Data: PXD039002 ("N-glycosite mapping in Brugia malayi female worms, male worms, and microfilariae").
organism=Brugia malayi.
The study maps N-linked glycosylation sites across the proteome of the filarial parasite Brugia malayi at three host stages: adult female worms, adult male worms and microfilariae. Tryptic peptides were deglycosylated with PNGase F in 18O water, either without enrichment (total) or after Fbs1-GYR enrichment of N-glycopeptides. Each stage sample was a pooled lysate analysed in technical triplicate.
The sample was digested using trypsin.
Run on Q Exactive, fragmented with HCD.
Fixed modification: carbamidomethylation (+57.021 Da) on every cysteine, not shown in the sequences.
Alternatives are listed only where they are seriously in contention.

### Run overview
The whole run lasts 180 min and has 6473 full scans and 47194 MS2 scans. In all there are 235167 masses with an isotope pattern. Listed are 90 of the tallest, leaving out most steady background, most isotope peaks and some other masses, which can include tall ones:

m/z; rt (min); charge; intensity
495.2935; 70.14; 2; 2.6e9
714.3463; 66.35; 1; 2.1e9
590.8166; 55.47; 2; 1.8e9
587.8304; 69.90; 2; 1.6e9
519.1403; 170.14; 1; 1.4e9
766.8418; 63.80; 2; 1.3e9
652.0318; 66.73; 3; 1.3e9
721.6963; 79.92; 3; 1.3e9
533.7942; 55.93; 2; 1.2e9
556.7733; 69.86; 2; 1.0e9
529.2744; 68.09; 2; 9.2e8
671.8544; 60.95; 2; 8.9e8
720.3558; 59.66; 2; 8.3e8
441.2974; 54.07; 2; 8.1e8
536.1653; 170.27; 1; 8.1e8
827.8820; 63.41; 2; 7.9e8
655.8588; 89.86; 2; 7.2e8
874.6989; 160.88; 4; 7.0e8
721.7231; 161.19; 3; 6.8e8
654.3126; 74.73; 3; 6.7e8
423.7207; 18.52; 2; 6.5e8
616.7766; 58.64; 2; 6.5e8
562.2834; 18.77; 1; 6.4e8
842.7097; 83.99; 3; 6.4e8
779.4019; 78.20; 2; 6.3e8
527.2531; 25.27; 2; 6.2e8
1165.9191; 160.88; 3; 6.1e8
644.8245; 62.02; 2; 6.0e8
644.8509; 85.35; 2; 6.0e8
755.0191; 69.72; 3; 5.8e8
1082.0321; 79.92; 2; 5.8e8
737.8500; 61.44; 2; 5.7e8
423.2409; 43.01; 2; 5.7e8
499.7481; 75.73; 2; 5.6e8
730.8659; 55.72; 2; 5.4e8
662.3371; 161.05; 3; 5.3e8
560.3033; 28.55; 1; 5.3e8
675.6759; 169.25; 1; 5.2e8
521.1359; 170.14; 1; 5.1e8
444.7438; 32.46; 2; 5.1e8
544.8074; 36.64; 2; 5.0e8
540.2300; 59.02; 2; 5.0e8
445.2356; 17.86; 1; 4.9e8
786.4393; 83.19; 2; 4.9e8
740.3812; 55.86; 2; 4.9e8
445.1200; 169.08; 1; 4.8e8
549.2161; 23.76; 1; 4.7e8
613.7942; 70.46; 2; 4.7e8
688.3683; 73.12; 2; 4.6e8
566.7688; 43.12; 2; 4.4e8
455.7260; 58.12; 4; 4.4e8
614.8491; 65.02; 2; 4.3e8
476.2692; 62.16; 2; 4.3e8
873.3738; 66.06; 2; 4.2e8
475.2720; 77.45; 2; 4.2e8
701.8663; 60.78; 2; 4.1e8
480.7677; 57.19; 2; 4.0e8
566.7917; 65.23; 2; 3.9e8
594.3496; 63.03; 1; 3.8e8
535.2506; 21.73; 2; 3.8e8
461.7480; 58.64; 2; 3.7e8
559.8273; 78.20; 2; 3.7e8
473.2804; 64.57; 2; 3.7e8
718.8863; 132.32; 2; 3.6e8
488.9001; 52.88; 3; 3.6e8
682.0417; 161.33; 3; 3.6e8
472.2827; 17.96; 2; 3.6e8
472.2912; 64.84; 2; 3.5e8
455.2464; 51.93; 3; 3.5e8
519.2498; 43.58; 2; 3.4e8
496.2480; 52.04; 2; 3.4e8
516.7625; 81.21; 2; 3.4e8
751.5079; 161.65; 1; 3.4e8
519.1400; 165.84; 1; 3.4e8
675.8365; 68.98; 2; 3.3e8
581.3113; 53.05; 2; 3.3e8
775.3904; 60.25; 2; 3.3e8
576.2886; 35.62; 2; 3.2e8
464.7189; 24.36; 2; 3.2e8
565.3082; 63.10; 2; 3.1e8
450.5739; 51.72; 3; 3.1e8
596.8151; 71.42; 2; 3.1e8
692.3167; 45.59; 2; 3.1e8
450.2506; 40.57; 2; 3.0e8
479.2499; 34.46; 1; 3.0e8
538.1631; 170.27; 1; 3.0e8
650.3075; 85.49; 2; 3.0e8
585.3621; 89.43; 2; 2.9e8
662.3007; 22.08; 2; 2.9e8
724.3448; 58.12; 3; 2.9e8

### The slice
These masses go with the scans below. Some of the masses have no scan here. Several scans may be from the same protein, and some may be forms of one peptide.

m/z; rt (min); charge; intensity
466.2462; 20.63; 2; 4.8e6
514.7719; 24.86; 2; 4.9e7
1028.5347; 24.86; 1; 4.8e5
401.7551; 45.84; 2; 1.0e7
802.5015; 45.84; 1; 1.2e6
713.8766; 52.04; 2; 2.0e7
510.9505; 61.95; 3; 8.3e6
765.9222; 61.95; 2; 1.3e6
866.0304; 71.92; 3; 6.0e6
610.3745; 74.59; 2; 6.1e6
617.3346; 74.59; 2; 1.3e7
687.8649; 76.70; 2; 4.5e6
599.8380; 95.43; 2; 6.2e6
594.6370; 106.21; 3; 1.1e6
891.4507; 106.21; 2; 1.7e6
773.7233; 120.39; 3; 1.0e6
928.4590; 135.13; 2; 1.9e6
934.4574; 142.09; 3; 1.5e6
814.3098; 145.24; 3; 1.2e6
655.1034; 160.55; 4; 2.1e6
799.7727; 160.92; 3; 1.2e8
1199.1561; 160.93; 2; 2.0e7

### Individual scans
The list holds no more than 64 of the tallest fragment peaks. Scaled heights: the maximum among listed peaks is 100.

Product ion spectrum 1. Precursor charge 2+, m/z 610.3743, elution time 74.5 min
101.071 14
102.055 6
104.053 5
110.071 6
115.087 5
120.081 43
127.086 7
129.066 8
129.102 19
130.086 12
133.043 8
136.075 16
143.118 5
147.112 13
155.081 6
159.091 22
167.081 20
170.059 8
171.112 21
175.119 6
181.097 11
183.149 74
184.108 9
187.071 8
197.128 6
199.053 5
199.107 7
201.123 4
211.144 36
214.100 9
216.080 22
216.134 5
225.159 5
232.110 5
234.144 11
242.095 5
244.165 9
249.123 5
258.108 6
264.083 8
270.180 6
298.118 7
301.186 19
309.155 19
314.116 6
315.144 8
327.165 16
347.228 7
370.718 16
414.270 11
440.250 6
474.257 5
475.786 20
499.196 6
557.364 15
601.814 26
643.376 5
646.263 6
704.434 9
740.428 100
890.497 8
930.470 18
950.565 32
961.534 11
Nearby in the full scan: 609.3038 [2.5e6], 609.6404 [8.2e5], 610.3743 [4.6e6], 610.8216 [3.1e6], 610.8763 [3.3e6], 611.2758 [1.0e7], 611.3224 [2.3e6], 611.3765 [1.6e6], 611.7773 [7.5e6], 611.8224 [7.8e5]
Sequence: LGVPIPTQIGPK
Probability: 99%
Fragment ions: 101.071 = imm Q; 129.102 = y1-H2O; 130.086 = y1-NH3; 143.118 = a2; 147.112 = y1; 171.112 = b2; 244.165 = y2; 270.180 = b3; 301.186 = y3; 309.155 = int PTQ-H2O; 327.165 = int PTQ; 370.718 = y7²⁺; 414.270 = y4; 440.250 = int IPTQ; 475.786 = y9²⁺; 643.376 = y6; 740.428 = y7; 950.565 = y9

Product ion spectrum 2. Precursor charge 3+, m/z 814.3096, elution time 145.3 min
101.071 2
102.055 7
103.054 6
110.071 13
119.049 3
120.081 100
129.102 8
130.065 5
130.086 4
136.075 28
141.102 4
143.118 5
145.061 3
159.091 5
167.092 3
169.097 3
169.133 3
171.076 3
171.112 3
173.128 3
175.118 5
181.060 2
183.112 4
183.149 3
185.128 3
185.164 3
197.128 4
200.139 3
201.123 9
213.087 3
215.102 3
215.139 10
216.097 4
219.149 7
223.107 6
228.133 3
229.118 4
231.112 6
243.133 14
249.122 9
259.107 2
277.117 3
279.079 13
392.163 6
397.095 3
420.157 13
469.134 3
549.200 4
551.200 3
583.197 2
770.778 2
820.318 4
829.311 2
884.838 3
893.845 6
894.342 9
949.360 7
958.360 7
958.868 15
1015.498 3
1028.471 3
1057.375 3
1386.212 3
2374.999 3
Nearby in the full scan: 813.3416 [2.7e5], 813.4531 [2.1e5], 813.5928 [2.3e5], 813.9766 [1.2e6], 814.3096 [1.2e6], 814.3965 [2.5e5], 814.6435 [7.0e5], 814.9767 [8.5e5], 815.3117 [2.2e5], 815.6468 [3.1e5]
Sequence: no confident match

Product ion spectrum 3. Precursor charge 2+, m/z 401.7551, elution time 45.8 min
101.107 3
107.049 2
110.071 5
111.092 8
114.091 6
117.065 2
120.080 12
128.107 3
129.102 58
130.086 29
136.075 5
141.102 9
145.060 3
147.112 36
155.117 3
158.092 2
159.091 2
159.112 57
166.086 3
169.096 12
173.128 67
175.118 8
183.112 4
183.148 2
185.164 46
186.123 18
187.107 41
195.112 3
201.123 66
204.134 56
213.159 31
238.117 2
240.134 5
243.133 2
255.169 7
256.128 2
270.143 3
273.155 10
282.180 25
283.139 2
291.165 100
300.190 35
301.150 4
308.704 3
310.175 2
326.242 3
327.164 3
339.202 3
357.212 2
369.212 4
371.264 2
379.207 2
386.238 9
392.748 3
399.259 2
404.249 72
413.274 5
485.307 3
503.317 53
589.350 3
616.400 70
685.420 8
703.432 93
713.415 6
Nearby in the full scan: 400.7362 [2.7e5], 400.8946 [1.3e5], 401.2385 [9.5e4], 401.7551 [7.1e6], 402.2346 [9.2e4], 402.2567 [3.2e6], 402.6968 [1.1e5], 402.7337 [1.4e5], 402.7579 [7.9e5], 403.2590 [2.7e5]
Sequence: VSLVLSGK
Probability: 99%
Fragment ions: 101.107 = imm K; 117.065 = int SG-CO; 129.102 = y1-H2O; 130.086 = y1-NH3; 145.060 = int SG; 147.112 = y1; 159.112 = a2; 169.096 = b2-H2O; 173.128 = int SL-CO; 183.112 = int SL-H2O; 185.164 = int LV-CO; 186.123 = y2-H2O; 187.107 = b2; 201.123 = int SL; 204.134 = y2; 213.159 = int LV; 273.155 = y3-H2O; 282.180 = b3-H2O; 291.165 = y3; 300.190 = b3; 308.704 = y6²⁺; 326.242 = int LVL; 357.212 = int VLSG; 371.264 = a4; 386.238 = y4-H2O; 392.748 = p-H2O²⁺; 399.259 = b4; 404.249 = y4; 413.274 = int SLVL; 485.307 = y5-H2O; 503.317 = y5; 616.400 = y6; 685.420 = y7-H2O; 703.432 = y7

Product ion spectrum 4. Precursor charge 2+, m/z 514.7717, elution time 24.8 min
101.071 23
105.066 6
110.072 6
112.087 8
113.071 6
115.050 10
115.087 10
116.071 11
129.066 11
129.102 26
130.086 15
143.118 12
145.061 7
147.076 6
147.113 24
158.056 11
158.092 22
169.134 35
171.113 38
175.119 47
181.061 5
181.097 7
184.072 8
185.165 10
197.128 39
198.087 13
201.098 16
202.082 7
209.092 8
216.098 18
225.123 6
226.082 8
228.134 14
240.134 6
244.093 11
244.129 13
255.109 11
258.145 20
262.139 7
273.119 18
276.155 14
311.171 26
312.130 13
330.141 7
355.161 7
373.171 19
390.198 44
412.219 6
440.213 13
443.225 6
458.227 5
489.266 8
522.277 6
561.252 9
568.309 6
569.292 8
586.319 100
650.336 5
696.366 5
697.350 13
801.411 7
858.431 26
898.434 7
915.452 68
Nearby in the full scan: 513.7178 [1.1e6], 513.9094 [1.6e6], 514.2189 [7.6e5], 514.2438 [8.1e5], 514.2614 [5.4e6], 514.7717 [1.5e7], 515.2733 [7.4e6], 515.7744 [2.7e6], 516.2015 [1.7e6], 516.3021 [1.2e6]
Sequence: IGGSQPVNEK
Probability: 99%
Fragment ions: 101.071 = imm Q; 115.050 = int GG; 129.102 = y1-H2O; 130.086 = y1-NH3; 143.118 = a2; 145.061 = int GS; 147.113 = y1; 169.134 = int PV-CO; 171.113 = b2; 184.072 = int GGS-H2O; 197.128 = int PV; 198.087 = int SQ-H2O; 202.082 = int GGS; 216.098 = int SQ; 226.082 = int NE-H2O; 228.134 = b3; 244.093 = int NE; 255.109 = int GSQ-H2O; 258.145 = y2-H2O; 273.119 = int GSQ; 276.155 = y2; 311.171 = int PVN; 330.141 = int GGSQ; 373.171 = y3-NH3; 390.198 = y3; 412.219 = int SQPV; 440.213 = int PVNE; 443.225 = b5; 458.227 = y9²⁺; 489.266 = y4; 568.309 = y5-H2O; 569.292 = y5-NH3; 586.319 = y5; 696.366 = y6-H2O; 697.350 = y6-NH3; 801.411 = y7; 858.431 = y8; 898.434 = y9-NH3; 915.452 = y9

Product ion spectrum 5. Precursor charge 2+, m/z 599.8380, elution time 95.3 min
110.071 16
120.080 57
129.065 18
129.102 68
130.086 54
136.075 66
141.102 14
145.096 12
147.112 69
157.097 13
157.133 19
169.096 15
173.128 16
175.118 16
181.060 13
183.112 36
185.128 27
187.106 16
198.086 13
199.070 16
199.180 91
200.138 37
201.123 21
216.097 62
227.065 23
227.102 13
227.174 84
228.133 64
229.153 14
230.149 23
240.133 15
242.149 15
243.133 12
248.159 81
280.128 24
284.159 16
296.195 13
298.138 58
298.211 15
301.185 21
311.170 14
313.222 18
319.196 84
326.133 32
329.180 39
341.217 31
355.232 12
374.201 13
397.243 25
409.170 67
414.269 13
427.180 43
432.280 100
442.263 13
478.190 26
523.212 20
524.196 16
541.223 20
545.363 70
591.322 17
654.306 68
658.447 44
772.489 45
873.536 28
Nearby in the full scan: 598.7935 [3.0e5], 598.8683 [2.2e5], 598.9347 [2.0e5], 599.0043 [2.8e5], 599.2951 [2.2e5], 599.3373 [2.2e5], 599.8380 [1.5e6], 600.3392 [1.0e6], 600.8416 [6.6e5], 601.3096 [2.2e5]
Sequence: [-17.0265]-QDVTNLILATK
Probability: 99%
Fragment ions: 129.102 = y1-H2O; 130.086 = y1-NH3; 147.112 = y1; 157.133 = int LA-CO; 173.128 = int VT-CO; 183.112 = int VT-H2O; 185.128 = int LA; 198.086 = int TN-H2O; 199.070 = a2; 199.180 = int LI-CO; 200.138 = int NL-CO; 201.123 = int VT; 216.097 = int TN; 227.065 = b2; 227.174 = int LI; 228.133 = int NL; 230.149 = y2-H2O; 248.159 = y2; 298.138 = a3; 298.211 = int ILA; 301.185 = y3-H2O; 311.170 = int TNL-H2O; 319.196 = y3; 326.133 = b3; 329.180 = int TNL; 341.217 = int NLI; 409.170 = b4-H2O; 414.269 = y4-H2O; 427.180 = b4; 432.280 = y4; 442.263 = int TNLI; 523.212 = b5-H2O; 524.196 = b5-NH3; 541.223 = b5; 545.363 = y5; 591.322 = p-NH3²⁺; 654.306 = b6; 658.447 = y6; 772.489 = y7; 873.536 = y8

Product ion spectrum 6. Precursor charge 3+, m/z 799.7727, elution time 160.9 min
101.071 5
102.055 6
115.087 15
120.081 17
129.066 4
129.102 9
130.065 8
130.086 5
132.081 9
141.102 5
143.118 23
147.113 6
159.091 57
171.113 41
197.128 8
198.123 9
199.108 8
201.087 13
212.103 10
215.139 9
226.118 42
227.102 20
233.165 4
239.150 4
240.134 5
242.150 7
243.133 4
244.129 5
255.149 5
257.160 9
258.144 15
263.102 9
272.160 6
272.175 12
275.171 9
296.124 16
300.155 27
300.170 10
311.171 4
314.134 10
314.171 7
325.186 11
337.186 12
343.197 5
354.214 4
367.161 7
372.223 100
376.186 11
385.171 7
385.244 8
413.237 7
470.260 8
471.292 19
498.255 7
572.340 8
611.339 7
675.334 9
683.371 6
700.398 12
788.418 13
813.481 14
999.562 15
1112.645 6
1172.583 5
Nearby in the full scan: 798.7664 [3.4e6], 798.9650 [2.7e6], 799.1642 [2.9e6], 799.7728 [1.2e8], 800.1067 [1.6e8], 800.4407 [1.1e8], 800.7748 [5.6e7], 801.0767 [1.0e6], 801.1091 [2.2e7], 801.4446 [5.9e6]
Sequence: VAEIFDLPESALLWLQTVPQK
Probability: 99%
Fragment ions: 101.071 = imm Q; 102.055 = imm E; 120.081 = imm F; 129.102 = y1-H2O; 130.086 = y1-NH3; 143.118 = a2; 147.113 = y1; 159.091 = imm W; 171.113 = b2; 197.128 = int VP; 198.123 = int PQ-CO; 199.108 = int PE-CO; 201.087 = int AE; 215.139 = int EI-CO; 226.118 = int PQ; 227.102 = int PE; 242.150 = int LQ; 243.133 = int EI; 257.160 = y2-H2O; 258.144 = y2-NH3; 263.102 = int FD; 272.160 = a3; 272.175 = int LW-CO; 275.171 = y2; 296.124 = int PES-H2O; 300.155 = b3; 300.170 = int LW; 314.134 = int PES; 314.171 = int AEI; 325.186 = int VPQ; 343.197 = int LQT; 354.214 = y3-H2O; 372.223 = y3; 376.186 = int IFD; 385.171 = int PESA; 385.244 = a4; 413.237 = b4; 471.292 = y4; 498.255 = int PESAL; 572.340 = y5; 611.339 = int PESALL; 675.334 = b6; 683.371 = y6-NH3; 700.398 = y6; 788.418 = b7; 813.481 = y7; 999.562 = y8; 1112.645 = y9; 1172.583 = b11

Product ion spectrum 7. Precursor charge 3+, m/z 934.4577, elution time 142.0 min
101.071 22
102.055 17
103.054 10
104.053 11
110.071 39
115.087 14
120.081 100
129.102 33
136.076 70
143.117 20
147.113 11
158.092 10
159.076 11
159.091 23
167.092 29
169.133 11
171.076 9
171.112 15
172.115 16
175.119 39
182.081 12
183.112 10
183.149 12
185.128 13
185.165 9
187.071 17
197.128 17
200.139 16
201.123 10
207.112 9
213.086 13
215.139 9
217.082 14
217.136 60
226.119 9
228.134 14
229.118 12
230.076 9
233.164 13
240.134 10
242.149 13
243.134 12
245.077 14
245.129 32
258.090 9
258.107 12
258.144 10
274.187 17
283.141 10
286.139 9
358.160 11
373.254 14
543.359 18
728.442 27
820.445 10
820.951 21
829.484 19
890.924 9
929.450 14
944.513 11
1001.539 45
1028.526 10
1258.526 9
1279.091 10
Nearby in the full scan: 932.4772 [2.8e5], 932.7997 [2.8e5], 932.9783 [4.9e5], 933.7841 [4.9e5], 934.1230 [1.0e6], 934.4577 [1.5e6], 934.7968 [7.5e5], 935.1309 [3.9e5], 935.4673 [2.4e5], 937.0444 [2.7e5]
Sequence: LFYDDNFGVGEALDELGDTGQGLVVR via the M+2 peak
Probability: 85%
Competing matches: anything else (prob. 15%)
Fragment ions: 101.071 = imm Q; 102.055 = imm E; 120.081 = imm F; 136.076 = imm Y; 158.092 = y1-NH3; 175.119 = y1; 233.164 = a2; 258.107 = int GEA; 274.187 = y2; 286.139 = int VGE; 358.160 = int LDE; 373.254 = y3; 543.359 = y5; 728.442 = y7; 829.484 = y8; 944.513 = y9; 1001.539 = y10

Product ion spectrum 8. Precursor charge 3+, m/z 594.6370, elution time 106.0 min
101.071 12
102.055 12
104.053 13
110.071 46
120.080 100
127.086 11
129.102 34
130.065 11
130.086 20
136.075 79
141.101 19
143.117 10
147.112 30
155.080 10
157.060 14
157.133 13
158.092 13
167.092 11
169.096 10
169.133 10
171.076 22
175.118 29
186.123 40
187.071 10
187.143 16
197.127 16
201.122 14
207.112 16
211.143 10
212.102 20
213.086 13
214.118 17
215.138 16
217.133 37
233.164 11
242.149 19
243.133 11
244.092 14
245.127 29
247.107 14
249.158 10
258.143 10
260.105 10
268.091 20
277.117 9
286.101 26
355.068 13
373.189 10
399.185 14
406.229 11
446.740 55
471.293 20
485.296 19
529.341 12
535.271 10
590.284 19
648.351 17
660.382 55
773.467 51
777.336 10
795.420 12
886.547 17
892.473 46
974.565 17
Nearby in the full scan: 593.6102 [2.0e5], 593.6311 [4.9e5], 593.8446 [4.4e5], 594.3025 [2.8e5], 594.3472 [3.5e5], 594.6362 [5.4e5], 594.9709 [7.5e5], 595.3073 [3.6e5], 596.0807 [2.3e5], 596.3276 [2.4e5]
Sequence: EYADQLGIPFLETSAK
Probability: 90%
Fragment ions: 101.071 = imm Q; 102.055 = a1; 120.080 = imm F; 129.102 = y1-H2O; 130.086 = y1-NH3; 136.075 = imm Y; 147.112 = y1; 201.122 = y2-NH3; 406.229 = y4; 446.740 = y8²⁺; 471.293 = int IPFL; 535.271 = y5; 648.351 = y6; 777.336 = b7; 795.420 = y7; 892.473 = y8

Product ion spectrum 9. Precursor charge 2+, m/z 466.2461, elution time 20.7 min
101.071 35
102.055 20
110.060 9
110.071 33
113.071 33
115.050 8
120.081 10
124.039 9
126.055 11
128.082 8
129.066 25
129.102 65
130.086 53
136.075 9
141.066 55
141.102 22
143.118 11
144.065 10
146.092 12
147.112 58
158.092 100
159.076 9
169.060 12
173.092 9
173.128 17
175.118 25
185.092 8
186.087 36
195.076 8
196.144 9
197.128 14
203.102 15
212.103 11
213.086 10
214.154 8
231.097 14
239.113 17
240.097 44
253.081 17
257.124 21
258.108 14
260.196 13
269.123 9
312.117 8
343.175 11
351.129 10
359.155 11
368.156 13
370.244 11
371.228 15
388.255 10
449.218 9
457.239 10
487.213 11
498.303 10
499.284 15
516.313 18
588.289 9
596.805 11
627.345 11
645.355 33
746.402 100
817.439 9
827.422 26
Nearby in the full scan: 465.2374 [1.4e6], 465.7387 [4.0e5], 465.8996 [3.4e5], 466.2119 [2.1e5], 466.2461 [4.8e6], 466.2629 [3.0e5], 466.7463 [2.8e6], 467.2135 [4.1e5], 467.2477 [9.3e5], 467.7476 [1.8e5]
Sequence: NATEQQIK
Probability: 99%
Fragment ions: 101.071 = imm Q; 102.055 = imm E; 129.102 = y1-H2O; 130.086 = y1-NH3; 147.112 = y1; 158.092 = a2; 169.060 = b2-NH3; 186.087 = b2; 260.196 = y2; 269.123 = b3-H2O; 359.155 = int TEQ; 370.244 = y3-H2O; 371.228 = y3-NH3; 388.255 = y3; 457.239 = p-H2O²⁺; 487.213 = int TEQQ; 498.303 = y4-H2O; 499.284 = y4-NH3; 516.313 = y4; 627.345 = y5-H2O; 645.355 = y5; 746.402 = y6; 817.439 = y7

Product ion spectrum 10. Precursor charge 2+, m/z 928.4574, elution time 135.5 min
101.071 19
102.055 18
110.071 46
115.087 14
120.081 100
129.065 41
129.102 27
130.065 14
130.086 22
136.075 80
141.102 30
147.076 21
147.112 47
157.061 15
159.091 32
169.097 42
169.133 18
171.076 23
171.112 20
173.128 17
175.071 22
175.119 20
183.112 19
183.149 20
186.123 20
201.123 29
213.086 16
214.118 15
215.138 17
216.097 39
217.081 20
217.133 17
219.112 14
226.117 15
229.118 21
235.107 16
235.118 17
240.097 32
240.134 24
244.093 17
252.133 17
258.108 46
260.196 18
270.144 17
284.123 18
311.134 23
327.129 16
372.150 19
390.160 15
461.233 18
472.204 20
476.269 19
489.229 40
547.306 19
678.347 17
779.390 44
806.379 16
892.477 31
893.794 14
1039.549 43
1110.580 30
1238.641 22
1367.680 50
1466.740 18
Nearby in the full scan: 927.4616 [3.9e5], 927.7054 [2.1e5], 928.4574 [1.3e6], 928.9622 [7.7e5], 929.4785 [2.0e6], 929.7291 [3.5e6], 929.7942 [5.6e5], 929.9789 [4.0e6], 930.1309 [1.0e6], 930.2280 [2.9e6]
Sequence: SSTNVEQAFLTMASEIK
Probability: 99%
Fragment ions: 101.071 = imm Q; 102.055 = imm E; 120.081 = imm F; 129.102 = y1-H2O; 130.086 = y1-NH3; 147.076 = a2; 147.112 = y1; 157.061 = b2-H2O; 175.071 = b2; 186.123 = int NV-CO; 201.123 = int VE-CO; 214.118 = int NV; 215.138 = int LT; 216.097 = int TN; 217.081 = int SE; 219.112 = int AF; 229.118 = int VE; 258.108 = b3-H2O; 260.196 = y2; 372.150 = b4-H2O; 390.160 = b4; 461.233 = a5; 472.204 = b5-NH3; 476.269 = y4; 489.229 = b5; 547.306 = y5; 678.347 = y6; 779.390 = y7; 892.477 = y8; 1039.549 = y9; 1110.580 = y10; 1238.641 = y11; 1367.680 = y12; 1466.740 = y13

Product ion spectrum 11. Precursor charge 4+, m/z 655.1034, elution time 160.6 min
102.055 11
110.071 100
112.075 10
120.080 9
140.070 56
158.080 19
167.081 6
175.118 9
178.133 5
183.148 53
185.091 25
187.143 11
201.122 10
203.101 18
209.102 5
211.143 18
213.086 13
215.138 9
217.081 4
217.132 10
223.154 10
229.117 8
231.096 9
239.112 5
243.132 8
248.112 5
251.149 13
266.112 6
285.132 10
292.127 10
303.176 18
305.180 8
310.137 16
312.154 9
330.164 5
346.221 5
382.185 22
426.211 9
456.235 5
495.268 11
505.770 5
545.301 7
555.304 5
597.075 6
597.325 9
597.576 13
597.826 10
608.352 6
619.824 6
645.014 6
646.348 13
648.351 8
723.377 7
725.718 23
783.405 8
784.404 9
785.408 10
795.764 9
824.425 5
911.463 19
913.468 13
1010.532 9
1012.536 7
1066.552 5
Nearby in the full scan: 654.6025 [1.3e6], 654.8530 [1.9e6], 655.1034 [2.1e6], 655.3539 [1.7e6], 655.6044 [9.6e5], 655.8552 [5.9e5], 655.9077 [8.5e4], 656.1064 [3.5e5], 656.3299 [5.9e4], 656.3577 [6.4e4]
Sequence: ETPLPFHLLDTLEVVGAHTLEQR via the M+2 peak
Probability: 99%
Fragment ions: 102.055 = a1; 110.071 = imm H; 120.080 = imm F; 175.118 = y1; 203.101 = a2; 213.086 = b2-H2O; 231.096 = b2; 303.176 = y2; 310.137 = b3-H2O; 312.154 = int LDT-H2O; 330.164 = int LDT; 382.185 = int PFH; 456.235 = y8²⁺; 495.268 = int LPFH; 505.770 = y9²⁺; 545.301 = y4; 555.304 = y10²⁺; 597.075 = y21⁴⁺; 597.325 = y21⁴⁺+i; 597.576 = y21⁴⁺+2i; 597.826 = y21⁴⁺+3i; 608.352 = int PFHLL; 619.824 = y11²⁺; 646.348 = y5; 723.377 = int PFHLLD; 725.718 = y19³⁺; 783.405 = y6; 784.404 = y14²⁺; 795.764 = y21³⁺; 911.463 = y8; 1010.532 = y9

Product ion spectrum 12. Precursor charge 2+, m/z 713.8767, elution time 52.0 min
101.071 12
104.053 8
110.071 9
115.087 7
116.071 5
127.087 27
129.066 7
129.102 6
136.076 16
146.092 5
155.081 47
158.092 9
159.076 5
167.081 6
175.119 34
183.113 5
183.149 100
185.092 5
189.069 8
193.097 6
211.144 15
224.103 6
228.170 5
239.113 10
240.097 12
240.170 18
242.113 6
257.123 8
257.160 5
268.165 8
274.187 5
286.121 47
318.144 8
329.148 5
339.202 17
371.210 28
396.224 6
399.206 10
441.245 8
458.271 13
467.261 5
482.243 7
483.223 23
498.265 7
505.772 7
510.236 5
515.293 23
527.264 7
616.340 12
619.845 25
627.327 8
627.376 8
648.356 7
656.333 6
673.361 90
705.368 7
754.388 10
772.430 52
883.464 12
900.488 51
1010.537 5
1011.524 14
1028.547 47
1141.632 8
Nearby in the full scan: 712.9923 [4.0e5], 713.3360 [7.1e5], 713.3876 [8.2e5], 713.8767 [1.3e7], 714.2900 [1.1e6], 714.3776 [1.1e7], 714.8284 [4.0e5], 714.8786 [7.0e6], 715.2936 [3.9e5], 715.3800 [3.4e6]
Sequence: MGPIQQVGTGPSVR
Probability: 99%
Fragment ions: 101.071 = imm Q; 104.053 = imm M; 127.087 = int GP-CO; 155.081 = int GP; 158.092 = y1-NH3; 159.076 = int GT; 167.081 = int PS-H2O; 175.119 = y1; 183.149 = int PI-CO; 185.092 = int PS; 189.069 = b2; 211.144 = int PI; 224.103 = int GPS-H2O; 242.113 = int GPS; 257.123 = int QQ; 257.160 = y2-NH3; 268.165 = int GPI; 274.187 = y2; 286.121 = b3; 339.202 = int PIQ; 371.210 = a4; 396.224 = int GPIQ; 399.206 = b4; 441.245 = y4-NH3; 458.271 = y4; 467.261 = int PIQQ; 498.265 = y5-NH3; 505.772 = y10-H2O²⁺; 510.236 = b5-NH3; 515.293 = y5; 527.264 = b5; 616.340 = y6; 619.845 = y12²⁺; 648.356 = y13²⁺; 656.333 = y7-NH3; 673.361 = y7; 705.368 = p-NH3²⁺; 754.388 = b7; 772.430 = y8; 883.464 = y9-NH3; 900.488 = y9; 1010.537 = y10-H2O; 1011.524 = y10-NH3; 1028.547 = y10; 1141.632 = y11

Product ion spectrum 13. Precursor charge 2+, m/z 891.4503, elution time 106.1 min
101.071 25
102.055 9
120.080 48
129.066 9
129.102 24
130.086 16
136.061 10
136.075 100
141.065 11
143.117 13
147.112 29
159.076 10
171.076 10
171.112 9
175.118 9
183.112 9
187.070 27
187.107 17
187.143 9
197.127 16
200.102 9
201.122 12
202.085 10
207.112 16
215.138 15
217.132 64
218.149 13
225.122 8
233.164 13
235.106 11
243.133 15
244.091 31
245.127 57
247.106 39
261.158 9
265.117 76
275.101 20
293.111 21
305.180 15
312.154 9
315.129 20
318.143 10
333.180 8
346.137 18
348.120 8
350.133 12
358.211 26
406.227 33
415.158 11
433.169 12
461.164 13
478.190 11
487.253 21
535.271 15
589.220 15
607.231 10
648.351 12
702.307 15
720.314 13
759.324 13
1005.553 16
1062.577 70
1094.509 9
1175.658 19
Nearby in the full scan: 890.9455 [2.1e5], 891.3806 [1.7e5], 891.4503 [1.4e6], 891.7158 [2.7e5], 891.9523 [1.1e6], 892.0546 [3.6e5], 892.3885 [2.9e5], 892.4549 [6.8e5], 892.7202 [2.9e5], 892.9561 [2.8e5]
Same neutral mass as scan 8, at another charge and at about the same time. The peaks in common include that scan's y1, y4, y5 and y6.
Sequence: EYADQLGIPFLETSAK
Probability: 99%
Fragment ions: 101.071 = imm Q; 102.055 = a1; 120.080 = imm F; 129.102 = y1-H2O; 130.086 = y1-NH3; 136.075 = imm Y; 141.065 = int SA-H2O; 143.117 = int LG-CO; 147.112 = y1; 159.076 = int SA; 171.112 = int LG; 187.070 = int AD; 201.122 = y2-NH3; 207.112 = int YA-CO; 215.138 = int LE-CO; 217.132 = int PF-CO; 218.149 = y2; 225.122 = int LE-H2O; 233.164 = int FL-CO; 235.106 = int YA; 243.133 = int LE; 244.091 = int DQ; 245.127 = int PF; 261.158 = int FL; 265.117 = a2; 275.101 = b2-H2O; 293.111 = b2; 305.180 = y3; 315.129 = int ADQ; 346.137 = b3-H2O; 350.133 = int YAD; 358.211 = int IPF; 406.227 = y4; 461.164 = b4-H2O; 478.190 = int YADQ; 487.253 = int PFLE; 535.271 = y5; 589.220 = b5-H2O; 607.231 = b5; 648.351 = y6; 702.307 = b6-H2O; 720.314 = b6; 759.324 = b7-H2O; 1005.553 = y9; 1062.577 = y10; 1175.658 = y11

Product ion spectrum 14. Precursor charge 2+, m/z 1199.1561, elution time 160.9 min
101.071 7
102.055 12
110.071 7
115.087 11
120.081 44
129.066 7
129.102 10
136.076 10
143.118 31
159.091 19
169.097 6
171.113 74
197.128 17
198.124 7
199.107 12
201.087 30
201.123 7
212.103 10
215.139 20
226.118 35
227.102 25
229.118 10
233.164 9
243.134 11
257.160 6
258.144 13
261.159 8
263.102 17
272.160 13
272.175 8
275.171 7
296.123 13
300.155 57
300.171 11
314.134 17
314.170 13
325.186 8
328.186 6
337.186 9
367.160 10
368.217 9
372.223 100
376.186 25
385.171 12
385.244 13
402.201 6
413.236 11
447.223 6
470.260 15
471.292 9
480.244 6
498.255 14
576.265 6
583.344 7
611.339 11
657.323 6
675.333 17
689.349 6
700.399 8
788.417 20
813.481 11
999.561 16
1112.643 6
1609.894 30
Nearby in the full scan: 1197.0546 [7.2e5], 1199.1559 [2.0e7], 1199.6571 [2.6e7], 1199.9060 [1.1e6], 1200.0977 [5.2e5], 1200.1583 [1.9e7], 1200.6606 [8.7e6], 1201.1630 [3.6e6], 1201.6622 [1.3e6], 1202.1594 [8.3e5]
Same neutral mass as scan 6, in a different charge state and at about the same time. The peaks in common include scan 6's b7, y2, y3, y4, y6, y7, y8 and y9.
Sequence: VAEIFDLPESALLWLQTVPQK
Probability: 99%
Fragment ions: 101.071 = imm Q; 102.055 = imm E; 120.081 = imm F; 129.102 = y1-H2O; 143.118 = a2; 159.091 = imm W; 171.113 = b2; 197.128 = int VP; 198.124 = int PQ-CO; 199.107 = int PE-CO; 201.087 = int AE; 201.123 = int TV; 215.139 = int EI-CO; 226.118 = int PQ; 227.102 = int PE; 229.118 = int DL; 233.164 = int IF-CO; 243.134 = int EI; 257.160 = y2-H2O; 258.144 = y2-NH3; 261.159 = int IF; 263.102 = int FD; 272.160 = a3; 272.175 = int LW-CO; 275.171 = y2; 296.123 = int PES-H2O; 300.155 = b3; 300.171 = int LW; 314.134 = int PES; 314.170 = int AEI; 325.186 = int VPQ; 372.223 = y3; 376.186 = int IFD; 385.171 = int PESA; 385.244 = a4; 413.236 = b4; 471.292 = y4; 498.255 = int PESAL; 611.339 = int PESALL; 657.323 = b6-H2O; 675.333 = b6; 700.399 = y6; 788.417 = b7; 813.481 = y7; 999.561 = y8; 1112.643 = y9; 1609.894 = y14

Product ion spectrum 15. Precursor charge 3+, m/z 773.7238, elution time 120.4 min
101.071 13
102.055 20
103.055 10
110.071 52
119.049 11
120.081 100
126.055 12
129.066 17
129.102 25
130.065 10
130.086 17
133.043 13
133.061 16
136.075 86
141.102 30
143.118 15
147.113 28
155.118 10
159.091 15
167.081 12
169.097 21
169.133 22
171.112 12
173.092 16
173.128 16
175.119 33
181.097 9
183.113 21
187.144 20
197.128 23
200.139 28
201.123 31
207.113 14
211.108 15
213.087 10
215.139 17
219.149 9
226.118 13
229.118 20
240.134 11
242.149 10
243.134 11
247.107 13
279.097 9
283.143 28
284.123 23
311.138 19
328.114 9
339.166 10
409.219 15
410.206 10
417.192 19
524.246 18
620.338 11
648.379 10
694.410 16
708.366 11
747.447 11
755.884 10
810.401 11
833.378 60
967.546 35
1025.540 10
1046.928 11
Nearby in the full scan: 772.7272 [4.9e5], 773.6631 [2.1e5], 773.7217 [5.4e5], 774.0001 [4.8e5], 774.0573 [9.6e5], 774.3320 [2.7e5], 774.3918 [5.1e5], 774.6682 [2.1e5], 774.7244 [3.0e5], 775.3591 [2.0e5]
Sequence: GAHGIIVVYDITDQESFNNVK
Probability: 90%
Fragment ions: 101.071 = a2; 102.055 = imm E; 110.071 = imm H; 120.081 = imm F; 129.066 = b2; 129.102 = y1-H2O; 130.086 = y1-NH3; 136.075 = imm Y; 147.113 = y1; 410.206 = y7-H2O²⁺; 620.338 = b12²⁺; 648.379 = b7; 708.366 = y6; 747.447 = b8; 1025.540 = b10

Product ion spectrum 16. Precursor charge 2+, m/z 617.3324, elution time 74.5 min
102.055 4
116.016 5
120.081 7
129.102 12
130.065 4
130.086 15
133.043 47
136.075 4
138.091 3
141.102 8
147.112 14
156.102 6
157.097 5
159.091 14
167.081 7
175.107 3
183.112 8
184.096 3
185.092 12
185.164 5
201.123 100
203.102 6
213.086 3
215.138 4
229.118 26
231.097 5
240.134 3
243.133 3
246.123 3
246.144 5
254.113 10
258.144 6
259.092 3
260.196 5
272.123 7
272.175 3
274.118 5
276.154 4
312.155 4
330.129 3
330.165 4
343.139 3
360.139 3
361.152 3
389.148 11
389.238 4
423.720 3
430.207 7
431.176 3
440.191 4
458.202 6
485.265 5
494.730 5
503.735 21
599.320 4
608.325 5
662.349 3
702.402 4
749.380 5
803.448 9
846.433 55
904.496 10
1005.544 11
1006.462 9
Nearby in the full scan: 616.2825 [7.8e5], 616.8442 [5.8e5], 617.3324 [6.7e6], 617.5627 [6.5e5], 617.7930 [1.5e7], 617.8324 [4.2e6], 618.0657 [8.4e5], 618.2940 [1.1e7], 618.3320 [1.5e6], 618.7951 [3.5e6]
Sequence: DLTTTEEALIK
Probability: 99%
Fragment ions: 102.055 = imm E; 129.102 = y1-H2O; 130.086 = y1-NH3; 147.112 = y1; 201.123 = a2; 229.118 = b2; 260.196 = y2; 312.155 = b3-H2O; 330.129 = int EEA; 330.165 = b3; 360.139 = int TEE; 431.176 = int TEEA; 608.325 = p-H2O²⁺; 702.402 = y6; 803.448 = y7; 904.496 = y8; 1005.544 = y9
Another precursor seems to contribute: DLCPSSWIEK [z=2] - 276.154 = y2; 389.148 = b3; 389.238 = y3; 662.349 = y5; 749.380 = y6; 846.433 = y7; 1006.462 = y8

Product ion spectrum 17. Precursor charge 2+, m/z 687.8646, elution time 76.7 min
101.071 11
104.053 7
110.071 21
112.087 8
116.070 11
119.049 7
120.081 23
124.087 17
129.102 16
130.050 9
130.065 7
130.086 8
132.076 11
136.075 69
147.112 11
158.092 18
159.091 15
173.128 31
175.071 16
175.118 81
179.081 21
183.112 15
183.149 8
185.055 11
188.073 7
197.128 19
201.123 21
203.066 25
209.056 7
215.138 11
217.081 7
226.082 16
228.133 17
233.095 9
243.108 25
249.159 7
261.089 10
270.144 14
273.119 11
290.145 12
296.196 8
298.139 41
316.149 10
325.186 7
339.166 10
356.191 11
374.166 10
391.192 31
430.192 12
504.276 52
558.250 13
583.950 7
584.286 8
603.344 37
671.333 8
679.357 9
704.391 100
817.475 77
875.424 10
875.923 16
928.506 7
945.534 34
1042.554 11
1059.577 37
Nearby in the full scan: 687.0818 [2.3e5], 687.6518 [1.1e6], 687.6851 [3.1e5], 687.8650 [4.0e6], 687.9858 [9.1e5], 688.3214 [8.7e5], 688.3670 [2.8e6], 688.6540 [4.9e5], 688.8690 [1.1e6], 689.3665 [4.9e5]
Sequence: DSLNQLTVLTDR
Probability: 99%
Fragment ions: 101.071 = imm Q; 112.087 = imm R-NH3; 158.092 = y1-NH3; 173.128 = int SL-CO; 175.071 = a2; 175.118 = y1; 183.112 = int SL-H2O; 185.055 = b2-H2O; 197.128 = int LT-H2O; 201.123 = int SL; 203.066 = b2; 215.138 = int LT; 217.081 = int TD; 228.133 = int LN; 243.108 = int NQ; 273.119 = y2-NH3; 290.145 = y2; 298.139 = b3-H2O; 316.149 = b3; 356.191 = int LNQ; 374.166 = y3-NH3; 391.192 = y3; 430.192 = b4; 504.276 = y4; 558.250 = b5; 603.344 = y5; 671.333 = b6; 704.391 = y6; 817.475 = y7; 928.506 = y8-NH3; 945.534 = y8; 1042.554 = y9-NH3; 1059.577 = y9

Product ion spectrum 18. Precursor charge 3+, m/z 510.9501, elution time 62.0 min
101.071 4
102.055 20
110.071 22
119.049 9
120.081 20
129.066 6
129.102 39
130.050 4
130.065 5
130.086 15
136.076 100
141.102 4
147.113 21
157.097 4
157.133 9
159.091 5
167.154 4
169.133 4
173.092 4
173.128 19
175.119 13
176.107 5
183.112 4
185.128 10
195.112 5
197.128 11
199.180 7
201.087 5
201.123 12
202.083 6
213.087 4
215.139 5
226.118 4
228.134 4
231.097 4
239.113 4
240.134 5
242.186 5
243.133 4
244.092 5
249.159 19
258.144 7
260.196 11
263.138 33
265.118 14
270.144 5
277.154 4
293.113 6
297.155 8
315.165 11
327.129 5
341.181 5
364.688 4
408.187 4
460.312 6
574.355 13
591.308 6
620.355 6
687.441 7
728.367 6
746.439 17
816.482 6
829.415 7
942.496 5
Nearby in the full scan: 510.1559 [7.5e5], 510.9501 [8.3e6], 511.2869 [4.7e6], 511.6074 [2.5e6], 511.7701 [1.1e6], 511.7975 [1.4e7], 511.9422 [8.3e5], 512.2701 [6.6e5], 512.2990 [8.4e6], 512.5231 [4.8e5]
Sequence: LKNETEEINSLLK
Probability: 90%
Fragment ions: 102.055 = imm E; 129.102 = y1-H2O; 130.086 = y1-NH3; 147.113 = y1; 242.186 = b2; 260.196 = y2; 460.312 = y4; 574.355 = y5; 687.441 = y6; 816.482 = y7

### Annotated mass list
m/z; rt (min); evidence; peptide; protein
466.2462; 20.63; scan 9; NATEQQIK; Bma-dnj-16
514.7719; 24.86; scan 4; IGGSQPVNEK; bma-rab-1
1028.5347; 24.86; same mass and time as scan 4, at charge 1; IGGSQPVNEK; bma-rab-1
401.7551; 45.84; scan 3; VSLVLSGK; Cyanate hydratase (A0A0J9Y2G5)
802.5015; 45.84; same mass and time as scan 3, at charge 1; VSLVLSGK; Cyanate hydratase (A0A0J9Y2G5)
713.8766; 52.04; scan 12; MGPIQQVGTGPSVR; bma-rab-1
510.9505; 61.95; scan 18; LKNETEEINSLLK; Bma-dnj-16
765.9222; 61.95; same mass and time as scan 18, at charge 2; LKNETEEINSLLK; Bma-dnj-16
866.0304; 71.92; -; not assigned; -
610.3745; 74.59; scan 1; LGVPIPTQIGPK; Bma-dnj-16
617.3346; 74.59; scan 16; DLTTTEEALIK; Bma-dnj-16
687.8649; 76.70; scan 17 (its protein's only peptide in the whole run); DSLNQLTVLTDR; bma-aman-1 (rests on one peptide)
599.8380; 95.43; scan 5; [-17.0265]-QDVTNLILATK; Cyanate hydratase (A0A0J9Y2G5)
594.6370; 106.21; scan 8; EYADQLGIPFLETSAK; bma-rab-1
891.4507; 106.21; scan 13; EYADQLGIPFLETSAK; bma-rab-1
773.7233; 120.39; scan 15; GAHGIIVVYDITDQESFNNVK; bma-rab-1
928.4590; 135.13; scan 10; SSTNVEQAFLTMASEIK; bma-rab-1
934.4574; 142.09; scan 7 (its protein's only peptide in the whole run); LFYDDNFGVGEALDELGDTGQGLVVR via the M+2 peak; bma-aman-1 (rests on one peptide)
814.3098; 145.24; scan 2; not assigned; -
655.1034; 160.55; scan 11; ETPLPFHLLDTLEVVGAHTLEQR via the M+2 peak; Bma-dnj-16
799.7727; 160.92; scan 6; VAEIFDLPESALLWLQTVPQK; Cyanate hydratase (A0A0J9Y2G5)
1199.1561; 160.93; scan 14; VAEIFDLPESALLWLQTVPQK; Cyanate hydratase (A0A0J9Y2G5)

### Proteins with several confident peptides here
- Scans 1, 9, 11, 16 and 18: 5 peptides of BMA-DNJ-16 (Bma-dnj-16, A0A0I9NB96). These scans cover residues 19-26, 104-115, 231-253, 289-299 and 325-337 of its 374 residues.
- Scans 3, 5, 6 and 14: 3 peptides of Cyanate hydratase (Bm10909, A0A0J9Y2G5). These scans cover residues 24-34, 73-93 and 151-158 of its 165 residues.
- Scans 4, 8, 10, 12, 13 and 15: 5 peptides of BMA-RAB-1 (bma-rab-1, A0A0H5S8N4). These scans cover residues 83-103, 141-173 and 176-199 of its 205 residues.
- Scans 7 and 17: 2 peptides of Alpha-mannosidase (bma-aman-1, A0A0I9N571). These scans cover residues 781-792 and 812-837 of its 1010 residues.